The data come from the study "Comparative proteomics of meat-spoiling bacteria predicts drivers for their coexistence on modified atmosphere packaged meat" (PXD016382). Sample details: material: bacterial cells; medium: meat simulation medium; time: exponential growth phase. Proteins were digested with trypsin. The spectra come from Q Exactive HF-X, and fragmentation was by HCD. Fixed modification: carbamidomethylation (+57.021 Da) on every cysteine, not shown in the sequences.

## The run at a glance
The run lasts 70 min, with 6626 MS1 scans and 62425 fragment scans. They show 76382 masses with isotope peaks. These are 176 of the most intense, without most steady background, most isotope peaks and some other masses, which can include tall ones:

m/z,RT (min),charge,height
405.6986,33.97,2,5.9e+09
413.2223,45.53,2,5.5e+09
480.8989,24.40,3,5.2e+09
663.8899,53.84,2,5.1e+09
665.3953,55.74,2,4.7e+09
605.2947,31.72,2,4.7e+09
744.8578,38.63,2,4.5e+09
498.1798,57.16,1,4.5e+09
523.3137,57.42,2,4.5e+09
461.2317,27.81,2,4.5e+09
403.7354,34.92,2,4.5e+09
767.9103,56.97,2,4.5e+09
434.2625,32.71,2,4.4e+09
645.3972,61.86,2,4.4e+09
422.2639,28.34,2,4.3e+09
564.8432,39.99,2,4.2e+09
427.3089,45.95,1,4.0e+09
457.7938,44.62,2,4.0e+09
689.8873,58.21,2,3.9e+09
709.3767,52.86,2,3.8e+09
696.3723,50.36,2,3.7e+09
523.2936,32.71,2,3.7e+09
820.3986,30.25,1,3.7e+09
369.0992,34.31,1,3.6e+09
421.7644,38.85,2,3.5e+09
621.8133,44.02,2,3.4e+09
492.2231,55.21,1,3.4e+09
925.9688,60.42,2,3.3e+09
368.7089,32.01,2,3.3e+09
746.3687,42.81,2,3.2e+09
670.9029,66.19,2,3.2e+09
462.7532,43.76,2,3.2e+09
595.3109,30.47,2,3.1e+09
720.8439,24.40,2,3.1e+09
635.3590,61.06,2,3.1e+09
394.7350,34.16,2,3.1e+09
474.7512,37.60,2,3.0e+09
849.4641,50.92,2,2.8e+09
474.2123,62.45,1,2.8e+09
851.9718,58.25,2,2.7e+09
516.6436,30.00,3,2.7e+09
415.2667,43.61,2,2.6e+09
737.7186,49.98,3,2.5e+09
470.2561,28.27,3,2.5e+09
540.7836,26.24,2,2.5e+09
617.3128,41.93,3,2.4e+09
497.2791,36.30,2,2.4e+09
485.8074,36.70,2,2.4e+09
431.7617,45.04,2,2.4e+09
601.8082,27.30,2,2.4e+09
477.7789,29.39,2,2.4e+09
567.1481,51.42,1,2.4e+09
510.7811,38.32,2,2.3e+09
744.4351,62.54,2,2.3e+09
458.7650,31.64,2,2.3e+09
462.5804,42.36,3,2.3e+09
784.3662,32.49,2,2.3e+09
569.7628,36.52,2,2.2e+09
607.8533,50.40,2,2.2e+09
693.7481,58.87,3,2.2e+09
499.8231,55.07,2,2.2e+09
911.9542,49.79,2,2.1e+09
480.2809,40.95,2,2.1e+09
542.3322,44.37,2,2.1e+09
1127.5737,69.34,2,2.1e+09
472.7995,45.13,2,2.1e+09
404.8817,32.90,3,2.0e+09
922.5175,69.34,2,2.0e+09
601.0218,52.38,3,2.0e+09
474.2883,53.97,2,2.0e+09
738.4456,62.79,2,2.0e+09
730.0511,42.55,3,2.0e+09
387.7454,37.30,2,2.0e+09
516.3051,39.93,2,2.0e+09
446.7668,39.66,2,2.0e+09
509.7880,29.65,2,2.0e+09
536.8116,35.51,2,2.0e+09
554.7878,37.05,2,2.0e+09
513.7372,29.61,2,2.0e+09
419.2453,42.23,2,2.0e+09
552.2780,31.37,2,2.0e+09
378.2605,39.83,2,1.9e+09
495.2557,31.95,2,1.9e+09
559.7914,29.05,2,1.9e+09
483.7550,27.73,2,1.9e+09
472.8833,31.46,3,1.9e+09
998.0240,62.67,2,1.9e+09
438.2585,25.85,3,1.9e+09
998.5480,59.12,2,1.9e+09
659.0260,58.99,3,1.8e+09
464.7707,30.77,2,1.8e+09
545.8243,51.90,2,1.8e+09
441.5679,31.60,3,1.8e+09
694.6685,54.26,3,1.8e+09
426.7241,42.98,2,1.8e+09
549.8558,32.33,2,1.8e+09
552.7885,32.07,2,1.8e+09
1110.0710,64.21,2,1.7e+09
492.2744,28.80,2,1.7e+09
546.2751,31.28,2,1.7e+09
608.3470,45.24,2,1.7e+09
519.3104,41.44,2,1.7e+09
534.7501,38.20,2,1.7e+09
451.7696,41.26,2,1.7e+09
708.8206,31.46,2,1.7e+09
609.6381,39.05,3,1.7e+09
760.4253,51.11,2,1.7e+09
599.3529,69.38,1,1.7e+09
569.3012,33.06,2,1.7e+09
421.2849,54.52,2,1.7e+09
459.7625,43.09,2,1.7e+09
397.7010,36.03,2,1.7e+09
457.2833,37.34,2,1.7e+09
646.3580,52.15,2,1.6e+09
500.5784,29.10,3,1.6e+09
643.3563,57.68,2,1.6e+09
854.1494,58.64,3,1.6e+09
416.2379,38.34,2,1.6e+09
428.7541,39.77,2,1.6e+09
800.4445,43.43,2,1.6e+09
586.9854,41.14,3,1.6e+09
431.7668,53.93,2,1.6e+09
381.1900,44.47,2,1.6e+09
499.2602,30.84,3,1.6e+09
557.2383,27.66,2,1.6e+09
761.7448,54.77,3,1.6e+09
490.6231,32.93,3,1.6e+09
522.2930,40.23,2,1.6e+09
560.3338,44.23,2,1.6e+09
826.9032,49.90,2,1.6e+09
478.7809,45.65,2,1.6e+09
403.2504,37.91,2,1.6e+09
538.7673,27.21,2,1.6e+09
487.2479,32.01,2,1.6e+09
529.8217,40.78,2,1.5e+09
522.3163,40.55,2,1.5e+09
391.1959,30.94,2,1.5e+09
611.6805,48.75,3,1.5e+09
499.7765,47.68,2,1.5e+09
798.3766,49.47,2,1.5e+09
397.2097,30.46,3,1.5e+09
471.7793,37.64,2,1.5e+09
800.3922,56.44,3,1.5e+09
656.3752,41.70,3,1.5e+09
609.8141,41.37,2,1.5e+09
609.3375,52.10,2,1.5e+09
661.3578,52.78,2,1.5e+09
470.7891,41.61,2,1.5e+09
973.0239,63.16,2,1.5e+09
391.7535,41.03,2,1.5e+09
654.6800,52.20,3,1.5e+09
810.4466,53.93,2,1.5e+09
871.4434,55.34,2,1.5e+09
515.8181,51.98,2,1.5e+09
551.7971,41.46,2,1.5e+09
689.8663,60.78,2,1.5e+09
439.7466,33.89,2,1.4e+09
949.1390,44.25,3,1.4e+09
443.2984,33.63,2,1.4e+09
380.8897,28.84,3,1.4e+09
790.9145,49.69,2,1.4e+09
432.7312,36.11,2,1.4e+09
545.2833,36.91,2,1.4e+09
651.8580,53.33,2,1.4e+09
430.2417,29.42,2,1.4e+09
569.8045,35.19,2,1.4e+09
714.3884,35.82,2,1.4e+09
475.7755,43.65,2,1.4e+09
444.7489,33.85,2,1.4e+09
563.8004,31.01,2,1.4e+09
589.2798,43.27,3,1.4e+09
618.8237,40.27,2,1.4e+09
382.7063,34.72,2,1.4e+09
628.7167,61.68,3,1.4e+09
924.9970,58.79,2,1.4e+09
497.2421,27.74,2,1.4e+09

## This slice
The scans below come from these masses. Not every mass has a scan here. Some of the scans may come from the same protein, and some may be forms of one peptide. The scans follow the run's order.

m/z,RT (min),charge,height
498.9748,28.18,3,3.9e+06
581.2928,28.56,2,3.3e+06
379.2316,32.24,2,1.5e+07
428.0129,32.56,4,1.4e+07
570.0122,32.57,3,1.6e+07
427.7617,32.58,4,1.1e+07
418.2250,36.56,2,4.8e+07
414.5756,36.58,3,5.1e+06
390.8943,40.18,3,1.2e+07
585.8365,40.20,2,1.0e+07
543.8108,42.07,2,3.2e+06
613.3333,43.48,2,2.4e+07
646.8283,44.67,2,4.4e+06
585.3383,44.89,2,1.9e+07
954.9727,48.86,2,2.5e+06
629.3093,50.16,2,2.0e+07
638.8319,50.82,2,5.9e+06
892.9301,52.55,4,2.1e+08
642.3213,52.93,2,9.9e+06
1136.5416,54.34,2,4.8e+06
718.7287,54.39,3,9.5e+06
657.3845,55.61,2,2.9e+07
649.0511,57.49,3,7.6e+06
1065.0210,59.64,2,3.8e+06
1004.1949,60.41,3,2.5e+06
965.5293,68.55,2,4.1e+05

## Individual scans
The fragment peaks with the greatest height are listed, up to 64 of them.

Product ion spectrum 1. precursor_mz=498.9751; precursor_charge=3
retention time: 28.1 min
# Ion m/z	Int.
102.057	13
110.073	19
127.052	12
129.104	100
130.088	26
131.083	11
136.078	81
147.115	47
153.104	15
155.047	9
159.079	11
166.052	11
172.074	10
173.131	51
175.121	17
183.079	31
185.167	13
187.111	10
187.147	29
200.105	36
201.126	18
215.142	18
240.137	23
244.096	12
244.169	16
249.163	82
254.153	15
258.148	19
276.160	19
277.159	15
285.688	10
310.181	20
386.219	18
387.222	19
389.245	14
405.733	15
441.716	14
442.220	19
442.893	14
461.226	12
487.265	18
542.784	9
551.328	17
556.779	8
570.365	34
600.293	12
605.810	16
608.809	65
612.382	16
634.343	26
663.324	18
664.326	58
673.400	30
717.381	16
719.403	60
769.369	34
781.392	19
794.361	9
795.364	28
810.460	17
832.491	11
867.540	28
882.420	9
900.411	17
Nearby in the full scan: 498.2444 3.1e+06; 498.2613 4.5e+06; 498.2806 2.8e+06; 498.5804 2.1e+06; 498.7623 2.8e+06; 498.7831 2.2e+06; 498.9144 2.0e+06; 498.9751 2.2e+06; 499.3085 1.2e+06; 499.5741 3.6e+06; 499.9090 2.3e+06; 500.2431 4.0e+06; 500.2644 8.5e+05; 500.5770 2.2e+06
Possible identities:
* GTIVEKPVTPTKPK (90%)
Fragment matches:
imm E: 102.06
y1-H2O: 129.10
y1-NH3: 130.09
a2: 131.08
y1: 147.12
b2: 159.08
y2: 244.17
b3-H2O: 254.15
y5++: 285.69
y5: 570.37
y11++: 612.38
y8: 867.54

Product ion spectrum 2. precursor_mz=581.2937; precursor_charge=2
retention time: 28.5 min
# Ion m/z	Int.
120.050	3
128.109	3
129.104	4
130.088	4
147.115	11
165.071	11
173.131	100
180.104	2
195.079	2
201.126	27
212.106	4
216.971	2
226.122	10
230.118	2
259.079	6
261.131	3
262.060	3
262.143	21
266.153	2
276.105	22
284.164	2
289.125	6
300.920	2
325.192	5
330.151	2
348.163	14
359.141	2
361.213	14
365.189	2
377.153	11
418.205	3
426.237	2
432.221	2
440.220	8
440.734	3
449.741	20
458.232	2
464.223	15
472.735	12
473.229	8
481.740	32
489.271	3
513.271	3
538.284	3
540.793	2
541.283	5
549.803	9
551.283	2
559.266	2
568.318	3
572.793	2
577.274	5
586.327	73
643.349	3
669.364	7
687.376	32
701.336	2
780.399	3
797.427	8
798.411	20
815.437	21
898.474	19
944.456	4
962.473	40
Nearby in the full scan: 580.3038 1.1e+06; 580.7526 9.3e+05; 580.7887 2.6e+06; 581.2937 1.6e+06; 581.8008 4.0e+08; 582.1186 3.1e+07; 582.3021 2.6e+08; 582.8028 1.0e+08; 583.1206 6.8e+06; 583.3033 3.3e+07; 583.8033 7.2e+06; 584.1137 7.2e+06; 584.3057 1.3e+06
Possible identities: unassigned

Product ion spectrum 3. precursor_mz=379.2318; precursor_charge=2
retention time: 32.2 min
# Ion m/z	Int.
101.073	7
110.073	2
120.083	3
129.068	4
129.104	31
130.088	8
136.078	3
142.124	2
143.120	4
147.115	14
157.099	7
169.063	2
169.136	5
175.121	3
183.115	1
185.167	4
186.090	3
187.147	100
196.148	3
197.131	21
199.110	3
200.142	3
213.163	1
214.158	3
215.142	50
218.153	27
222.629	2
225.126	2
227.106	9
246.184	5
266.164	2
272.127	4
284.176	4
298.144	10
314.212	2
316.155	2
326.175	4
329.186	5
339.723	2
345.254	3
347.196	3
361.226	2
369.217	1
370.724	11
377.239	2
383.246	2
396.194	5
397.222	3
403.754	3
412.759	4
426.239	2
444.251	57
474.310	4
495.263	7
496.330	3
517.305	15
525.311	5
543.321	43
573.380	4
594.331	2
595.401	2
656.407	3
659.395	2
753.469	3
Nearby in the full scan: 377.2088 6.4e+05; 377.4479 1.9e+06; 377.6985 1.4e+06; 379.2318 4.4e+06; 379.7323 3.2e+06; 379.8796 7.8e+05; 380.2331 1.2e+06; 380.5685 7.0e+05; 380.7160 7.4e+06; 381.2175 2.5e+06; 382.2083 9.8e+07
Possible identities:
* TLVPEAK (99%)
Fragment matches:
y1-H2O: 129.10
y1-NH3: 130.09
y1: 147.12
internal LV-CO: 185.17
a2: 187.15
b2-H2O: 197.13
internal PE-CO: 199.11
y2-H2O: 200.14
internal LV: 213.16
b2: 215.14
y2: 218.15
y4++: 222.63
internal PE: 227.11
internal PEA: 298.14
b3: 314.21
internal VPE: 326.18
y3-H2O: 329.19
y3: 347.20
y4-H2O: 426.24
y4: 444.25
y5-H2O: 525.31
y5: 543.32
y6: 656.41

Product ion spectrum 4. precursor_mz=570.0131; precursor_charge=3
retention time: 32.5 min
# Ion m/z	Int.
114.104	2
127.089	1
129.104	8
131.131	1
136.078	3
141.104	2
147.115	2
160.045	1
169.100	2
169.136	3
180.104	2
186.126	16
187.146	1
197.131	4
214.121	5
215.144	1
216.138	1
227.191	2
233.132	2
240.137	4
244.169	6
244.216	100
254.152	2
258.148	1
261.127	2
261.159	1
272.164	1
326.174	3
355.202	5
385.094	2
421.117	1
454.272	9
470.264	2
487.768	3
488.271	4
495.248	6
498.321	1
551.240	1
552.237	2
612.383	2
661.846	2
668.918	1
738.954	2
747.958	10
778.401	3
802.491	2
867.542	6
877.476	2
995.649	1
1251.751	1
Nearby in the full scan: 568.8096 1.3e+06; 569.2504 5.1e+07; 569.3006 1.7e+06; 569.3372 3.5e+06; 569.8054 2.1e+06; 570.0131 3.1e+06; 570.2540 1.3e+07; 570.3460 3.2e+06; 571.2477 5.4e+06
Compared with scan 1, this peptide measures about 213.11 Da heavier. Recurring here: scan 1's y1, y2, y8 and y11++.
Possible identities:
* NVGTIVEKPVTPTKPK (90%)
Fragment matches:
y1-H2O: 129.10
y1: 147.12
a2: 186.13
b2: 214.12
internal VGT-H2O: 240.14
y2: 244.17
internal GTI-H2O: 254.15
internal VGT: 258.15
internal GTI: 272.16
internal EKP: 355.20
internal VEKP: 454.27
y9++: 498.32
y11++: 612.38
y12++: 668.92
y14-H2O++: 738.95
y14++: 747.96
y8: 867.54

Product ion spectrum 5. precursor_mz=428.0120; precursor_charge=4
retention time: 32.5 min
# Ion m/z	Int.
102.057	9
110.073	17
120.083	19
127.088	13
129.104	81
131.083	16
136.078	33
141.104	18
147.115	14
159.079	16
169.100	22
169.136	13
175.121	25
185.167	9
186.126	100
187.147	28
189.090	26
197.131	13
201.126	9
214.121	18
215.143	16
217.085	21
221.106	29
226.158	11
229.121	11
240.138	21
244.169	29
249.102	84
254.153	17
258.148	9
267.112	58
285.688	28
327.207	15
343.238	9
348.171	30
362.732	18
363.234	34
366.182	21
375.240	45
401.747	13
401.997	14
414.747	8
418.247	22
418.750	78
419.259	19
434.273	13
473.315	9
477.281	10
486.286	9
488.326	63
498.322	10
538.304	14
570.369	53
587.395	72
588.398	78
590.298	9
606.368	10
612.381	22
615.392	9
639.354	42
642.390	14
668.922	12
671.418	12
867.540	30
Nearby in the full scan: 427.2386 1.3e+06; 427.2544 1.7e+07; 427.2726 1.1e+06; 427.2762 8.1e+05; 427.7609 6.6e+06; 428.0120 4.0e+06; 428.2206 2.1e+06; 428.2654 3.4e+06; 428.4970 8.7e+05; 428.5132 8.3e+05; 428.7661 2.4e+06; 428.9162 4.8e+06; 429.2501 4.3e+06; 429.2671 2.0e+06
Possible identities:
* NVGTIVEKPVTPTKPK at M+1 (99%)
Fragment matches:
imm E: 102.06
y1-H2O: 129.10
y1: 147.12
a2: 186.13
b2: 214.12
y2-H2O: 226.16
internal VGT-H2O: 240.14
y2: 244.17
internal VGT: 258.15
y5++: 285.69
y6-H2O++: 327.21
y8++: 434.27
y4: 473.32
y9++: 498.32
y5: 570.37
y11++: 612.38
y12++: 668.92
y6: 671.42
y8: 867.54

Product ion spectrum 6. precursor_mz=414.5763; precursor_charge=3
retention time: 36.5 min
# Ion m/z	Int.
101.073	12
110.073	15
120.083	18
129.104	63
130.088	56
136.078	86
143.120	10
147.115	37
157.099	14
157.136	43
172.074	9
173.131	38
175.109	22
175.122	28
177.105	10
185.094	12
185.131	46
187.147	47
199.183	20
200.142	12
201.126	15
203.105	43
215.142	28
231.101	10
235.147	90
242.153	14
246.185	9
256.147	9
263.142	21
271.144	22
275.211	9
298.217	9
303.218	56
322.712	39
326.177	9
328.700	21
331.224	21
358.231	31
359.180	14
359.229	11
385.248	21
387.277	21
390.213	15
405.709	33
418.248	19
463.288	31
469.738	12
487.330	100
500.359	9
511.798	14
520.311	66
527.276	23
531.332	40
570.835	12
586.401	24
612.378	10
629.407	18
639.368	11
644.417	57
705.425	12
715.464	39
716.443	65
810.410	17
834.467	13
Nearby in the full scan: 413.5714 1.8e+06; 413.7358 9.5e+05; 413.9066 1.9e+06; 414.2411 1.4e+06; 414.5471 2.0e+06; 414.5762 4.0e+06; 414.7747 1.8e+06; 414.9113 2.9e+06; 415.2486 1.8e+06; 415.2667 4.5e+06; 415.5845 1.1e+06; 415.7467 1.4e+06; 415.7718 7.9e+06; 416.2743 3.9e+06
Possible identities:
* TTNGVLPLDRR (99%)
Fragment matches:
a2: 175.11
y1: 175.12
b2-H2O: 185.09
b2: 203.11
y5++: 328.70
y2: 331.22
y8++: 463.29
y9-NH3++: 511.80
y9++: 520.31
y10++: 570.84
y5-NH3: 639.37

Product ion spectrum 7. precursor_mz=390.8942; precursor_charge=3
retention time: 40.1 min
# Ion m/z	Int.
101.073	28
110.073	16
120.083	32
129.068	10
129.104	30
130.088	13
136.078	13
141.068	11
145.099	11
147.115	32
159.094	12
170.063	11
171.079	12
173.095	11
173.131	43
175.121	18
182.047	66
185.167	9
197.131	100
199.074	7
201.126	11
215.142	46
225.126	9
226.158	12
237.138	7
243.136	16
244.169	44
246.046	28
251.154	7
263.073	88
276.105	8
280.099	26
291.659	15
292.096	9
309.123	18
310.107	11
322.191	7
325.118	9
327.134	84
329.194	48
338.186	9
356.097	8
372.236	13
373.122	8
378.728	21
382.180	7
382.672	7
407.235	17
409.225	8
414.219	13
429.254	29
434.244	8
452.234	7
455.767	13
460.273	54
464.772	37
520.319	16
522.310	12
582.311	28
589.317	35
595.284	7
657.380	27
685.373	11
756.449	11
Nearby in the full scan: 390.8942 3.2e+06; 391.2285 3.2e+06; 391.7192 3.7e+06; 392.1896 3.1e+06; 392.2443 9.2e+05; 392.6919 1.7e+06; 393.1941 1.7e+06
Possible identities:
* ELATVHLYPK (99%)
Fragment matches:
imm H: 110.07
y1-H2O: 129.10
y1-NH3: 130.09
imm Y: 136.08
y1: 147.12
a2: 215.14
b2-H2O: 225.13
y2-H2O: 226.16
b2: 243.14
y2: 244.17
y5++: 329.19
internal TVH: 338.19
y6++: 378.73
y3: 407.24
internal ATVH: 409.23
internal HLY: 414.22
y7++: 429.25
y8-H2O++: 455.77
y8++: 464.77
y4: 520.32
y5: 657.38
y6: 756.45

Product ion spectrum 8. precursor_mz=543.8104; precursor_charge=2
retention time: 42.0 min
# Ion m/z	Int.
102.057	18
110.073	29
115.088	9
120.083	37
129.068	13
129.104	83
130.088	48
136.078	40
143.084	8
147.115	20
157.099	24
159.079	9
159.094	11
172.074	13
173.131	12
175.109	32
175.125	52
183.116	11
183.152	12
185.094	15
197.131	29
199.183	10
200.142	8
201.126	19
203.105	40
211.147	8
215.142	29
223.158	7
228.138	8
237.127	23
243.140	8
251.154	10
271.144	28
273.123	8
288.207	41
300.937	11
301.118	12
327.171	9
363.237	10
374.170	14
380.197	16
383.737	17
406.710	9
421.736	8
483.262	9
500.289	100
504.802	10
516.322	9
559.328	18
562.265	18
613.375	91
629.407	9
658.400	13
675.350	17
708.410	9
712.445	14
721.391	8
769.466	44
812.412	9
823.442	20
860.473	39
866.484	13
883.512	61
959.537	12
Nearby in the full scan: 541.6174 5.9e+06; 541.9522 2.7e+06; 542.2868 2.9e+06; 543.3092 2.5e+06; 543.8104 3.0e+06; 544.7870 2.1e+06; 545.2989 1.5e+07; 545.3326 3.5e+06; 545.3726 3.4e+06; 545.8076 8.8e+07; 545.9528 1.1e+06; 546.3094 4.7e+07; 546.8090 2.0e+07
Possible identities:
* TTNGVLPLDR at M+1 (99%)
Fragment matches:
a2: 175.11
b2-H2O: 185.09
b2: 203.11
internal NGV: 271.14
y2-NH3: 273.12
b4: 374.17
y4-NH3: 483.26
y4: 500.29
y5: 613.38
y6: 712.45
y7: 769.47
y8-NH3: 866.48
y8: 883.51

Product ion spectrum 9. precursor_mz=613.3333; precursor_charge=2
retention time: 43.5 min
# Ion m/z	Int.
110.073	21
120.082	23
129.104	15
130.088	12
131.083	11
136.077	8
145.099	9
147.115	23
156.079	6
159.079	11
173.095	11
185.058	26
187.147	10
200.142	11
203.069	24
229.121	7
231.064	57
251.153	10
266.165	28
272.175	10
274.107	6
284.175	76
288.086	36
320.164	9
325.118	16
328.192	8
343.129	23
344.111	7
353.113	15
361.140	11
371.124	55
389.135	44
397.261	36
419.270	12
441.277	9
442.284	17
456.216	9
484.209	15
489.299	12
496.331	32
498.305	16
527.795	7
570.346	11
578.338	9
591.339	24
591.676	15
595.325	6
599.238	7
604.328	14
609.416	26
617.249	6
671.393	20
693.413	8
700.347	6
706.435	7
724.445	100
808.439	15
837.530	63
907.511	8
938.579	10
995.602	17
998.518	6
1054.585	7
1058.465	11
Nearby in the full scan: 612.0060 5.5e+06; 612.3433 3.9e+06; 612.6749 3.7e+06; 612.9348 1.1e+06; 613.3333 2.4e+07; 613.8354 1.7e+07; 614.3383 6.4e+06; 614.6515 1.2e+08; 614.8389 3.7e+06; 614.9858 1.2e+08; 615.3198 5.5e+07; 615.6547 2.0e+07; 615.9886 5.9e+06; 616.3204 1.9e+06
Possible identities:
* DDGTIDIVIHK (99%)
Fragment matches:
imm H: 110.07
y1-H2O: 129.10
y1-NH3: 130.09
internal GT-CO: 131.08
y1: 147.12
internal GT: 159.08
a2: 203.07
internal ID: 229.12
b2: 231.06
internal IH: 251.15
y2-H2O: 266.17
internal DGT: 274.11
y2: 284.18
b3: 288.09
internal DIV: 328.19
a4: 361.14
b4-H2O: 371.12
b4: 389.14
y3: 397.26
y7++: 419.27
internal IDIV: 441.28
b5-H2O: 484.21
y9-H2O++: 489.30
y4: 496.33
y9++: 498.31
b6-H2O: 599.24
p-H2O++: 604.33
y5: 609.42
b6: 617.25
y6-H2O: 706.44
y6: 724.45
y7: 837.53
y8: 938.58
y9: 995.60

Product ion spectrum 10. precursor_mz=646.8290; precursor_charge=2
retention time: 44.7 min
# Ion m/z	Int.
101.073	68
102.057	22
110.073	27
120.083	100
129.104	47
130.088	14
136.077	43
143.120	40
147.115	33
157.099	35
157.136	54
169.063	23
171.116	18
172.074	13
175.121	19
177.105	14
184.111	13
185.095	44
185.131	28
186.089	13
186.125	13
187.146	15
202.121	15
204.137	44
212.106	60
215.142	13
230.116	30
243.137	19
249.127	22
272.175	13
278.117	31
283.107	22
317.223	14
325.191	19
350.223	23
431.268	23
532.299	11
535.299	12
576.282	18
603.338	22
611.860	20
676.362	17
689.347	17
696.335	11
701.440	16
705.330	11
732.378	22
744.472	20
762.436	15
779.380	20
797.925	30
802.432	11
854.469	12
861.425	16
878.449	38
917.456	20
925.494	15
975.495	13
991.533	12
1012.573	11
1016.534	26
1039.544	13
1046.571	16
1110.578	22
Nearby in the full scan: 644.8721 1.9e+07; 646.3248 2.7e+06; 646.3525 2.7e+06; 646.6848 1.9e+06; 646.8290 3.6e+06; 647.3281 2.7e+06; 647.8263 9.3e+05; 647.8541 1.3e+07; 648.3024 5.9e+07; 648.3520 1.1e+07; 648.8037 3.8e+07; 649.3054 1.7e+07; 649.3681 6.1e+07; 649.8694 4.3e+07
Possible identities:
* LGFNEEAIM[Oxidation]PR (99%)
Fragment matches:
imm E: 102.06
imm F: 120.08
a2: 143.12
b2: 171.12
y1: 175.12
y2: 272.18
y4: 532.30
y5: 603.34
y6: 732.38
y7: 861.43

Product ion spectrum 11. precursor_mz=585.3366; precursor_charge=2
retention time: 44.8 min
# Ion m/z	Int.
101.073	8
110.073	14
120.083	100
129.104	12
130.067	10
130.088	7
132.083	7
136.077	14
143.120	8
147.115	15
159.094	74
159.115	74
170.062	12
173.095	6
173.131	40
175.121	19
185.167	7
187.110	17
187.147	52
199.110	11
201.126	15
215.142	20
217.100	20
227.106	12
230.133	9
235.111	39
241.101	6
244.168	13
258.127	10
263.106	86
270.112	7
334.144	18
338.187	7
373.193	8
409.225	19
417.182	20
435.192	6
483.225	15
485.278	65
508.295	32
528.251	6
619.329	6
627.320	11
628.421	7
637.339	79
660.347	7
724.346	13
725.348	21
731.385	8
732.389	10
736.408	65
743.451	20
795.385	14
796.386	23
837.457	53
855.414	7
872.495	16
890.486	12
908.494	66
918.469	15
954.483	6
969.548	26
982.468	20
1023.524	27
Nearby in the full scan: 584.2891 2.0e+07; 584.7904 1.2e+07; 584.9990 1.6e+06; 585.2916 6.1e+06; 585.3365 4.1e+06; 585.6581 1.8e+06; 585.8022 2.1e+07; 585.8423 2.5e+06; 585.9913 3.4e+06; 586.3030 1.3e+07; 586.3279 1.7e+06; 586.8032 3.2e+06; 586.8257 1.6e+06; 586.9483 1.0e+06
Possible identities:
* SLPEDQIVIR (90%)
Fragment matches:
imm Q: 101.07
a2: 173.13
y1: 175.12
b2: 201.13
y8++: 485.28
y5: 628.42
y6: 743.45
y7: 872.50
y8: 969.55
Probable co-eluting peptide: FDATVEVAYR (2+), giving b2 263.11, b3 334.14, y2 338.19, y3 409.23, b4 435.19, y4 508.30, y5 637.34, y6 736.41, y7 837.46, y8 908.49, y9 1023.52

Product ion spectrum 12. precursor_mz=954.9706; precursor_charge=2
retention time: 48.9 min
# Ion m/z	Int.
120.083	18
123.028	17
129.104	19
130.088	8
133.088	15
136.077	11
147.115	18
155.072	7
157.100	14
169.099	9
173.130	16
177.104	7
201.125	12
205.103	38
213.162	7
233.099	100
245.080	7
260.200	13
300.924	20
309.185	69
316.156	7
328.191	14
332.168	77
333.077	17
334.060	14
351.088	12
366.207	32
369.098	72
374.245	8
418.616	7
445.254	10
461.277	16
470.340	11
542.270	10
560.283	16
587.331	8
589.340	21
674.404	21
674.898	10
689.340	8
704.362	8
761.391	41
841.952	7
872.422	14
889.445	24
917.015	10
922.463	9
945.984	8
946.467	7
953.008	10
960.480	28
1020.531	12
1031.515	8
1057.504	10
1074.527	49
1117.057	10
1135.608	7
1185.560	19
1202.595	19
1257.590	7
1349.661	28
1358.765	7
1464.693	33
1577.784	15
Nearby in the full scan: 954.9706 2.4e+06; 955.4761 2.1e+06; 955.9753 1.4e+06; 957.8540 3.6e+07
Possible identities:
* TMVLDFQNAQGDQSNLK (99%)
Fragment matches:
imm F: 120.08
y1-H2O: 129.10
y1-NH3: 130.09
y1: 147.12
a2: 205.10
internal VL: 213.16
b2: 233.10
y2: 260.20
internal VLD: 328.19
b3: 332.17
y3: 374.25
b4: 445.25
y4: 461.28
b5-H2O: 542.27
b5: 560.28
y5: 589.34
b6-H2O: 689.34
y6: 704.36
y7: 761.39
y8-NH3: 872.42
y8: 889.45
p-NH3++: 946.47
y9: 960.48
y10-NH3: 1057.50
y10: 1074.53
y11-NH3: 1185.56
y11: 1202.60
y12: 1349.66
y13: 1464.69
y14: 1577.78

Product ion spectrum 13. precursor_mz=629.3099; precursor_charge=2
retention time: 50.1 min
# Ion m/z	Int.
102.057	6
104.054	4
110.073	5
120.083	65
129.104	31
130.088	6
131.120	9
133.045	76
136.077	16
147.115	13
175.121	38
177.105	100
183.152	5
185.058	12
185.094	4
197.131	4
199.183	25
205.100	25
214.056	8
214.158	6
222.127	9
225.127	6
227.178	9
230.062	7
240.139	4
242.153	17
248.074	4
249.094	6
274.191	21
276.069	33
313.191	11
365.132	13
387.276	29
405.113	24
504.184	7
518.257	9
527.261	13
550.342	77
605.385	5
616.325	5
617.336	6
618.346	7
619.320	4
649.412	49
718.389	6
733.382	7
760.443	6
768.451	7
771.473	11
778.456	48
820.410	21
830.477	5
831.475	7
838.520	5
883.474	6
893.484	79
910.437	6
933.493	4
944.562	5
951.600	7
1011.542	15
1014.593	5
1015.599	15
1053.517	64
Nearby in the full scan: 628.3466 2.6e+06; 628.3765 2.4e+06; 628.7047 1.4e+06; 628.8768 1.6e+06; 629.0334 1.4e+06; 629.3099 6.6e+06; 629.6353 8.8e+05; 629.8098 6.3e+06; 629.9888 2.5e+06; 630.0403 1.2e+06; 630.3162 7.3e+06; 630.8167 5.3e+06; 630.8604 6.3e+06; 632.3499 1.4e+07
Possible identities:
* GFCDEVYLVR (99%)
Fragment matches:
imm E: 102.06
imm F: 120.08
imm C(cam): 133.05
imm Y: 136.08
y1: 175.12
a2: 177.11
b2: 205.10
internal CD-CO: 248.07
y2: 274.19
internal CD: 276.07
b3: 365.13
y3: 387.28
internal CDE: 405.11
internal CDEV: 504.18
y8-H2O++: 518.26
y8++: 527.26
y4: 550.34
y5: 649.41
y6-H2O: 760.44
y6: 778.46
y7: 893.48
y8: 1053.52

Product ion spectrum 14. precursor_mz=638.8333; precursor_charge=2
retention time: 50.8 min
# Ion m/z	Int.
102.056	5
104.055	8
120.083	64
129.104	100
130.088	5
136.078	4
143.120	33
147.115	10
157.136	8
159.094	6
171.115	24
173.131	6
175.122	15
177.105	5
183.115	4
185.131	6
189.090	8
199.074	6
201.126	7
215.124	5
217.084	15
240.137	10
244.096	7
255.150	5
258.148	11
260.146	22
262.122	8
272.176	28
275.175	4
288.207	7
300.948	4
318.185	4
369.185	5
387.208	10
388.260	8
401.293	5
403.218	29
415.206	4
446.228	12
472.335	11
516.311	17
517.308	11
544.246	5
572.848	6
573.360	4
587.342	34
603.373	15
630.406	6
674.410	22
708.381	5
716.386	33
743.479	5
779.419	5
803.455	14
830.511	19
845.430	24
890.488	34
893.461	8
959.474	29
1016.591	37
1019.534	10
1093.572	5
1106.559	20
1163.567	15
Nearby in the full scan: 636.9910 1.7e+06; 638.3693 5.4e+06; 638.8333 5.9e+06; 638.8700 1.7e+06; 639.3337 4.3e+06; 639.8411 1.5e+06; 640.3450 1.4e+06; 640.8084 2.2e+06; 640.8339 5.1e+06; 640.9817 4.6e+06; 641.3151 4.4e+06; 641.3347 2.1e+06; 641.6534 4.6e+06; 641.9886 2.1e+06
Against scan 10, the neutral mass is about 15.99 Da lighter. Recurring here: scan 10's b2, y1 and y2. Moved by the same mass: that scan's y5 to 587.34, y6 to 716.39, y7 to 845.43.
Possible identities:
* LGFNEEAIMPR (99%)
Fragment matches:
imm E: 102.06
imm M: 104.06
imm F: 120.08
a2: 143.12
b2: 171.12
y1: 175.12
y2-NH3: 255.15
y2: 272.18
b3: 318.19
y3: 403.22
b4-NH3: 415.21
b5-NH3: 544.25
y5: 587.34
y6: 716.39
y7: 845.43
y8: 959.47
y10: 1163.57
Probable co-eluting peptide: MKWSLLELQK (2+), giving y1 147.12, b2 260.15, y2 275.18, y3 388.26, b3 446.23, y4 517.31, y6 743.48, y7 830.51, y8 1016.59

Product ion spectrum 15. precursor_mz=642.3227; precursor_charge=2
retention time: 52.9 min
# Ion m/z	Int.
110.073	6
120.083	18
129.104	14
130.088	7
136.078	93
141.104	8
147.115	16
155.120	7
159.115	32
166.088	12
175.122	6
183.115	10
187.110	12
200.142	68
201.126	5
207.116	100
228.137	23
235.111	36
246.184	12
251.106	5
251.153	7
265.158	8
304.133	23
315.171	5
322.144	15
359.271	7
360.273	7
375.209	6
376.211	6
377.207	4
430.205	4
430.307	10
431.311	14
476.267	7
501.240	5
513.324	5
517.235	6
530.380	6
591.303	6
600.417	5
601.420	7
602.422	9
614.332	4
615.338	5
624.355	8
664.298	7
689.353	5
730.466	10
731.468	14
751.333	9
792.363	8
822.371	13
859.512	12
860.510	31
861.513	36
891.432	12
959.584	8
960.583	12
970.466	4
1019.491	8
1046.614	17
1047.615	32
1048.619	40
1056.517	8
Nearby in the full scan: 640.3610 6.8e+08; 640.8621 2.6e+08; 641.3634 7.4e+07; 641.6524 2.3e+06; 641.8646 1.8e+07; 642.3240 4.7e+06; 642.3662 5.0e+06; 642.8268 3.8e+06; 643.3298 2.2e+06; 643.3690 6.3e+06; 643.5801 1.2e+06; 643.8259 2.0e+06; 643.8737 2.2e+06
Possible identities: unknown

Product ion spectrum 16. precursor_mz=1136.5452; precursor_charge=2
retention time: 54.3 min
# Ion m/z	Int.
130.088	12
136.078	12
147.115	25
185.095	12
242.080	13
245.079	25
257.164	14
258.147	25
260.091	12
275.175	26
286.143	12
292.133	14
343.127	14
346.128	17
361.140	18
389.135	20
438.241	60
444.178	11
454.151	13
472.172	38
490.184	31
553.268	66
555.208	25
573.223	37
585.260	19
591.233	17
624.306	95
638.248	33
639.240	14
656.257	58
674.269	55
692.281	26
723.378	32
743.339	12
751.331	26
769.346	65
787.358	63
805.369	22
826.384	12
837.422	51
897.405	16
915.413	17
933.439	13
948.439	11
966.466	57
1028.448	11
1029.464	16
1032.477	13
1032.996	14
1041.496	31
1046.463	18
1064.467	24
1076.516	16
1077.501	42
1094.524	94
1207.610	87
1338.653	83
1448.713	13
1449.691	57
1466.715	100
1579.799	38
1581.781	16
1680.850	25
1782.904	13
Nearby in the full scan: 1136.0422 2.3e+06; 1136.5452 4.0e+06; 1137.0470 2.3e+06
Possible identities:
* GSDETTTIQMIQENVADYQK at M+1 (99%)
Fragment matches:
y1-NH3: 130.09
imm Y: 136.08
y1: 147.12
b3-H2O: 242.08
internal DE: 245.08
y2-H2O: 257.16
y2-NH3: 258.15
b3: 260.09
y2: 275.18
internal VAD: 286.14
internal YQ: 292.13
internal DET: 346.13
a4: 361.14
b4: 389.14
y3: 438.24
b5-H2O: 472.17
b5: 490.18
y4: 553.27
b6-H2O: 573.22
b6: 591.23
y5: 624.31
b7-H2O: 674.27
b7: 692.28
y6: 723.38
b8-H2O: 787.36
b8: 805.37
y7: 837.42
b9-H2O: 915.41
y8: 966.47
b10-H2O: 1046.46
b10: 1064.47
y9-H2O: 1076.52
y9-NH3: 1077.50
y9: 1094.52
y10: 1207.61
y11: 1338.65
y12-H2O: 1448.71
y12-NH3: 1449.69
y12: 1466.72
y13: 1579.80
y14: 1680.85

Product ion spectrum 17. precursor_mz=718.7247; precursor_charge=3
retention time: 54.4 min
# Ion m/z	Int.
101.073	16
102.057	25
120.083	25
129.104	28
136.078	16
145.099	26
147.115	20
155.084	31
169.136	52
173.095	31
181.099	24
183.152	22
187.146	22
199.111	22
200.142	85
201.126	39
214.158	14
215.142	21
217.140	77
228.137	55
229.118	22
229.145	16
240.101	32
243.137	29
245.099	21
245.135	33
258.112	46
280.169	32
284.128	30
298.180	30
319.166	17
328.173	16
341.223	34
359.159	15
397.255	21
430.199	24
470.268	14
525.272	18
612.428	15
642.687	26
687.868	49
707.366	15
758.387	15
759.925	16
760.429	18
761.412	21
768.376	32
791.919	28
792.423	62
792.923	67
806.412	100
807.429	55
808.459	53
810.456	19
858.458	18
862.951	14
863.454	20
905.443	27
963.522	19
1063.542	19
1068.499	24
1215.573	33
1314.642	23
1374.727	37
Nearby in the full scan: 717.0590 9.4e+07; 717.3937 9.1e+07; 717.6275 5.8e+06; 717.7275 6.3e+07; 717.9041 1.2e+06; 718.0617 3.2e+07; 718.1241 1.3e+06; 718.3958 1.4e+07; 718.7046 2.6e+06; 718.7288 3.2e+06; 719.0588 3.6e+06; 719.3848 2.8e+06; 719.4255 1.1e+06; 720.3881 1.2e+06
Possible identities:
* VEPIGEM[Oxidation]PQCWVVLVKPR at M+1 (20%)
* TPVTETLKLEHTSVEVNEK (15%)
Another sequence also explains some of the peaks.
Fragment matches under the best match:
a2: 201.13
b2: 229.12
a3: 298.18
y5: 612.43

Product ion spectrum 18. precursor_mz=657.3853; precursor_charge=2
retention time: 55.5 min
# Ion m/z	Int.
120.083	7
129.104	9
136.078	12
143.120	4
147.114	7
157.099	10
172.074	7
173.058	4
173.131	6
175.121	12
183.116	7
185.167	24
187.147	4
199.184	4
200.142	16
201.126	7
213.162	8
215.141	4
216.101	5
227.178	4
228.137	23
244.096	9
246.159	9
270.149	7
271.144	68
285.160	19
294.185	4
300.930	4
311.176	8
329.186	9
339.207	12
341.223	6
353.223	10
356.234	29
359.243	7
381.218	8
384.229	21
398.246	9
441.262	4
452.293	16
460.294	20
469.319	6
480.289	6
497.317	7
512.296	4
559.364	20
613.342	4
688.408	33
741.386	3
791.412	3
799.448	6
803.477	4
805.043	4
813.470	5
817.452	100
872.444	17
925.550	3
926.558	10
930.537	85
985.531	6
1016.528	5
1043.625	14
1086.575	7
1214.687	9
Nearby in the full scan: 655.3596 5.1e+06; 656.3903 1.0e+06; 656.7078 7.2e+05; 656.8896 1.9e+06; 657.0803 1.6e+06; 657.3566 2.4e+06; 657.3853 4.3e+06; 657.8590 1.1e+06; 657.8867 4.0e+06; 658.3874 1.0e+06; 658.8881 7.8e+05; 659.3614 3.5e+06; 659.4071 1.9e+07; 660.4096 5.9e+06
Possible identities:
* VGNLLEEVTIAR (99%)
Fragment matches:
a2: 129.10
b2: 157.10
internal GN: 172.07
internal VT-CO: 173.13
y1: 175.12
internal VT-H2O: 183.12
internal TI-CO: 187.15
internal LL-CO: 199.18
internal VT: 201.13
internal TI: 215.14
internal LL: 227.18
y2: 246.16
b3: 271.14
internal GNL: 285.16
internal NLL: 341.22
a4: 356.23
y3: 359.24
b4: 384.23
internal GNLL: 398.25
y4: 460.29
a5: 469.32
b5-NH3: 480.29
b5: 497.32
y5: 559.36
y6: 688.41
y7-H2O: 799.45
y7: 817.45
y8: 930.54
y9: 1043.63
y11: 1214.69
Probable co-eluting peptide: INTIMQTAFFK (2+), giving y1 147.11, b2 228.14, y2 294.19, b3 329.19, y4 512.30, y5 613.34, y7 872.44, y8 985.53, y9 1086.58

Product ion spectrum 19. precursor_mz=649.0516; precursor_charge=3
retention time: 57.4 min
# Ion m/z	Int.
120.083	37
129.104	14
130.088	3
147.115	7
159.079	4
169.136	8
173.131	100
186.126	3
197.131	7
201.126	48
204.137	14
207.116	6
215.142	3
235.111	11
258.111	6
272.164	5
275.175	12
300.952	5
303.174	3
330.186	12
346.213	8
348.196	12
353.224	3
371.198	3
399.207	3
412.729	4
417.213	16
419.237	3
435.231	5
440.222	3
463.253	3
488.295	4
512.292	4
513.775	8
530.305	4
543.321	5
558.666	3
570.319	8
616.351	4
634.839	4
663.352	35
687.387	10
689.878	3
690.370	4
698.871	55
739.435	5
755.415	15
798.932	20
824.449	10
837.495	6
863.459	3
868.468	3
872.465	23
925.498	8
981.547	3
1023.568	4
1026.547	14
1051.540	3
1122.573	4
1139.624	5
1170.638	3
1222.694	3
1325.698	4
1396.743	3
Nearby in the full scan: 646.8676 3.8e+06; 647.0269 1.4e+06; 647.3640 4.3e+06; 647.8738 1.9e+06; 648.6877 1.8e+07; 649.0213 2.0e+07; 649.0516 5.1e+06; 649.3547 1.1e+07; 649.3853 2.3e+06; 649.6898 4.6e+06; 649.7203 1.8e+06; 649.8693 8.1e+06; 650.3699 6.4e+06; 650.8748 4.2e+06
Possible identities:
* SAIPVVGVLQLTSHPALDK (90%)
Fragment matches:
y1-H2O: 129.10
y1-NH3: 130.09
y1: 147.12
b2: 159.08
b3: 272.16
y5: 543.32
y16+++: 558.67
y6-NH3: 663.35
y14++: 739.44
y16++: 837.50
y8: 868.47
y9: 981.55
y11: 1222.69
Probable co-eluting peptide: SIFSIAGEITTHAQAAAAGK (3+), giving b2 201.13, y2 204.14, y3 275.18, y4 346.21, b3 348.20, b4 435.23, y7 616.35, y8 687.39, y9 824.45, y10 925.50, y11 1026.55, y14 1325.70, y15 1396.74

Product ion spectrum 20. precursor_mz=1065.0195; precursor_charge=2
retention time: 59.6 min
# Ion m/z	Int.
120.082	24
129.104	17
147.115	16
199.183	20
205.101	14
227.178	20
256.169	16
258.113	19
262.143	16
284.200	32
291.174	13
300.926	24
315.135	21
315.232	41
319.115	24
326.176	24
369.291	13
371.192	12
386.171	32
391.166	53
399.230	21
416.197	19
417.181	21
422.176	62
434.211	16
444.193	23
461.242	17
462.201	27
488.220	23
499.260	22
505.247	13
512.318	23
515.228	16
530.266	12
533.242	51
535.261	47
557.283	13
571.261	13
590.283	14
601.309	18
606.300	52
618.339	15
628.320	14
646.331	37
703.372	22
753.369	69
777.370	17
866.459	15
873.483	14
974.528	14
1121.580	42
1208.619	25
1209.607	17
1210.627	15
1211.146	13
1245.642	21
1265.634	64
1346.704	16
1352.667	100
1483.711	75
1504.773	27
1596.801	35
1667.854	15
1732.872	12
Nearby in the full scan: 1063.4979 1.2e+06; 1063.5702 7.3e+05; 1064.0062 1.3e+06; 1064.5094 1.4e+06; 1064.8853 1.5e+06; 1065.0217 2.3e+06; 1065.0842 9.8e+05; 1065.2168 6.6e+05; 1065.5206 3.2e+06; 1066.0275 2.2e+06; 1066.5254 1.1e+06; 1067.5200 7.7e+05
Possible identities:
* FGADAALMSGSGPTIFALCDK (99%)
Fragment matches:
imm F: 120.08
y1-H2O: 129.10
y1: 147.12
b2: 205.10
internal AAL: 256.17
internal ADA: 258.11
y2: 262.14
internal GADA: 315.14
b4: 391.17
y3: 422.18
a5: 434.21
b5-H2O: 444.19
b5: 462.20
a6: 505.25
b6-H2O: 515.23
b6: 533.24
y4: 535.26
y5: 606.30
b7-H2O: 628.32
b7: 646.33
y6: 753.37
b8: 777.37
y7: 866.46
y10: 1121.58
y11: 1208.62
y12: 1265.63
y13: 1352.67
y14: 1483.71
y15: 1596.80
Probable co-eluting peptide: IIGIDLGTTNSAVAVLEGGEAK (2+), giving b2 227.18, b3 284.20, y5 461.24, b5 512.32, y6 590.28, y7 703.37, y9 873.48

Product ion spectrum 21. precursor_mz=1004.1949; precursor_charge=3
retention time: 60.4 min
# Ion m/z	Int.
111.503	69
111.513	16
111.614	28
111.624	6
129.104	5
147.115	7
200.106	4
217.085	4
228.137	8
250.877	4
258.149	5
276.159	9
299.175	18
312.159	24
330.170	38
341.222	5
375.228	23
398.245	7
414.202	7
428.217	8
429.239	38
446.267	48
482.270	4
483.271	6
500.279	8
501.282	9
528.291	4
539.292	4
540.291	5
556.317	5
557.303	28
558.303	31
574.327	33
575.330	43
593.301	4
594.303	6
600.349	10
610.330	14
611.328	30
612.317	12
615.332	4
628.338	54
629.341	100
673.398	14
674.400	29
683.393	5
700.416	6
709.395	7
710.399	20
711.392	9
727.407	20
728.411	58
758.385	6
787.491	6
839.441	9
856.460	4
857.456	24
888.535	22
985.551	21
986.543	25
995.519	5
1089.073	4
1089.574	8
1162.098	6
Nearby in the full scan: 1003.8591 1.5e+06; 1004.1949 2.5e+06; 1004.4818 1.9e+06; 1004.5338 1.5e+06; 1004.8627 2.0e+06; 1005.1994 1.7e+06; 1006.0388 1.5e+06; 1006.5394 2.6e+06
Possible identities: unidentified

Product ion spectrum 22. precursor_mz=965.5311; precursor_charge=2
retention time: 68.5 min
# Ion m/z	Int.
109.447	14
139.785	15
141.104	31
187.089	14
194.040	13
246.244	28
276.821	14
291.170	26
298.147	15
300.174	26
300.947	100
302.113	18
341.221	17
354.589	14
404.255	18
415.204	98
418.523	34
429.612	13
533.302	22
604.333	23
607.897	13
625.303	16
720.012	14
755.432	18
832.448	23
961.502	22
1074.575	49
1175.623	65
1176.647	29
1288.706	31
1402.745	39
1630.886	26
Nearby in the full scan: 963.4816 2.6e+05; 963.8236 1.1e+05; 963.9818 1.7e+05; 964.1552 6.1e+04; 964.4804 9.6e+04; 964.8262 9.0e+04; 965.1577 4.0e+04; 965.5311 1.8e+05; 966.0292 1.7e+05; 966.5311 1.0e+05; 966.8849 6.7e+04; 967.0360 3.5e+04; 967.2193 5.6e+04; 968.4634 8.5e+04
Possible identities:
* LWDLNLTLEEVAELGSK (90%)
Fragment matches:
y3: 291.17
b2: 300.17
internal LNL: 341.22
y4: 404.26
b3: 415.20
y5: 533.30
y6: 604.33
b5-NH3: 625.30
y8: 832.45
y9: 961.50
y10: 1074.58
y11: 1175.62
y12: 1288.71
y13: 1402.75
y15: 1630.89

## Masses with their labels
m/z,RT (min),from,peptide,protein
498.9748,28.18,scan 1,GTIVEKPVTPTKPK,Peptidase (A0A1D2LLM6)
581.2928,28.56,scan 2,unknown,-
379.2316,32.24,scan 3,TLVPEAK,trpX
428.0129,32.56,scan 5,NVGTIVEKPVTPTKPK at M+1,Peptidase (A0A1D2LLM6)
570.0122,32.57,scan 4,NVGTIVEKPVTPTKPK,Peptidase (A0A1D2LLM6)
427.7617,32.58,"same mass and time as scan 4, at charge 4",NVGTIVEKPVTPTKPK,Peptidase (A0A1D2LLM6)
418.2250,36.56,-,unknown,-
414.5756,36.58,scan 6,TTNGVLPLDRR,ispE
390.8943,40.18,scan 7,ELATVHLYPK,Peptidase (A0A1D2LLM6)
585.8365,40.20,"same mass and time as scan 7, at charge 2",ELATVHLYPK,Peptidase (A0A1D2LLM6)
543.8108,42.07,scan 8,TTNGVLPLDR at M+1,ispE
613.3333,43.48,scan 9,DDGTIDIVIHK,Peptidase (A0A1D2LLM6)
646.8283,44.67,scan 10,LGFNEEAIM[Oxidation]PR,GNAT family protein (A0AAW9K350)
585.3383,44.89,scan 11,SLPEDQIVIR,ispE
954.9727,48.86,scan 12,TMVLDFQNAQGDQSNLK,trpX
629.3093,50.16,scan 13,GFCDEVYLVR,ispE
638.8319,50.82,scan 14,LGFNEEAIMPR,GNAT family protein (A0AAW9K350)
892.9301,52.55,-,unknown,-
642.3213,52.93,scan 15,unknown,-
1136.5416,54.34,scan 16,GSDETTTIQMIQENVADYQK at M+1,Peptidase (A0A1D2LLM6)
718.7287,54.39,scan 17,VEPIGEM[Oxidation]PQCWVVLVKPR at M+1 (only a guess),"ispE, if the peptide is right"
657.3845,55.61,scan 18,VGNLLEEVTIAR,ispE
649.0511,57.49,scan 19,SAIPVVGVLQLTSHPALDK,trpX
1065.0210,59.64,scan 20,FGADAALMSGSGPTIFALCDK,ispE
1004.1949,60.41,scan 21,unknown,-
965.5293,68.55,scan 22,LWDLNLTLEEVAELGSK,ispE

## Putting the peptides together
- Scans 1, 4, 5, 7, 9 and 16: 5 peptides of Peptidase (CNY62_04245, A0A1D2LLM6, Brochothrix thermosphacta). These scans cover residues 30-40, 85-104 and 176-201 of its 243 residues.
- Scans 3, 12 and 19: 3 peptides of Tryptophan ABC transporter substrate-binding protein (trpX, A0AAW9K018). These scans cover residues 31-49, 68-84 and 160-166 of its 328 residues.
- Scans 6, 8, 11, 13, 18, 20 and 22: 7 peptides of 4-diphosphocytidyl-2-C-methyl-D-erythritol kinase (ispE, A0AAW9JT63). These scans cover residues 45-65, 116-132, 213-224, 238-258 and 271-280 of its 283 residues. Scan 17 may belong here too.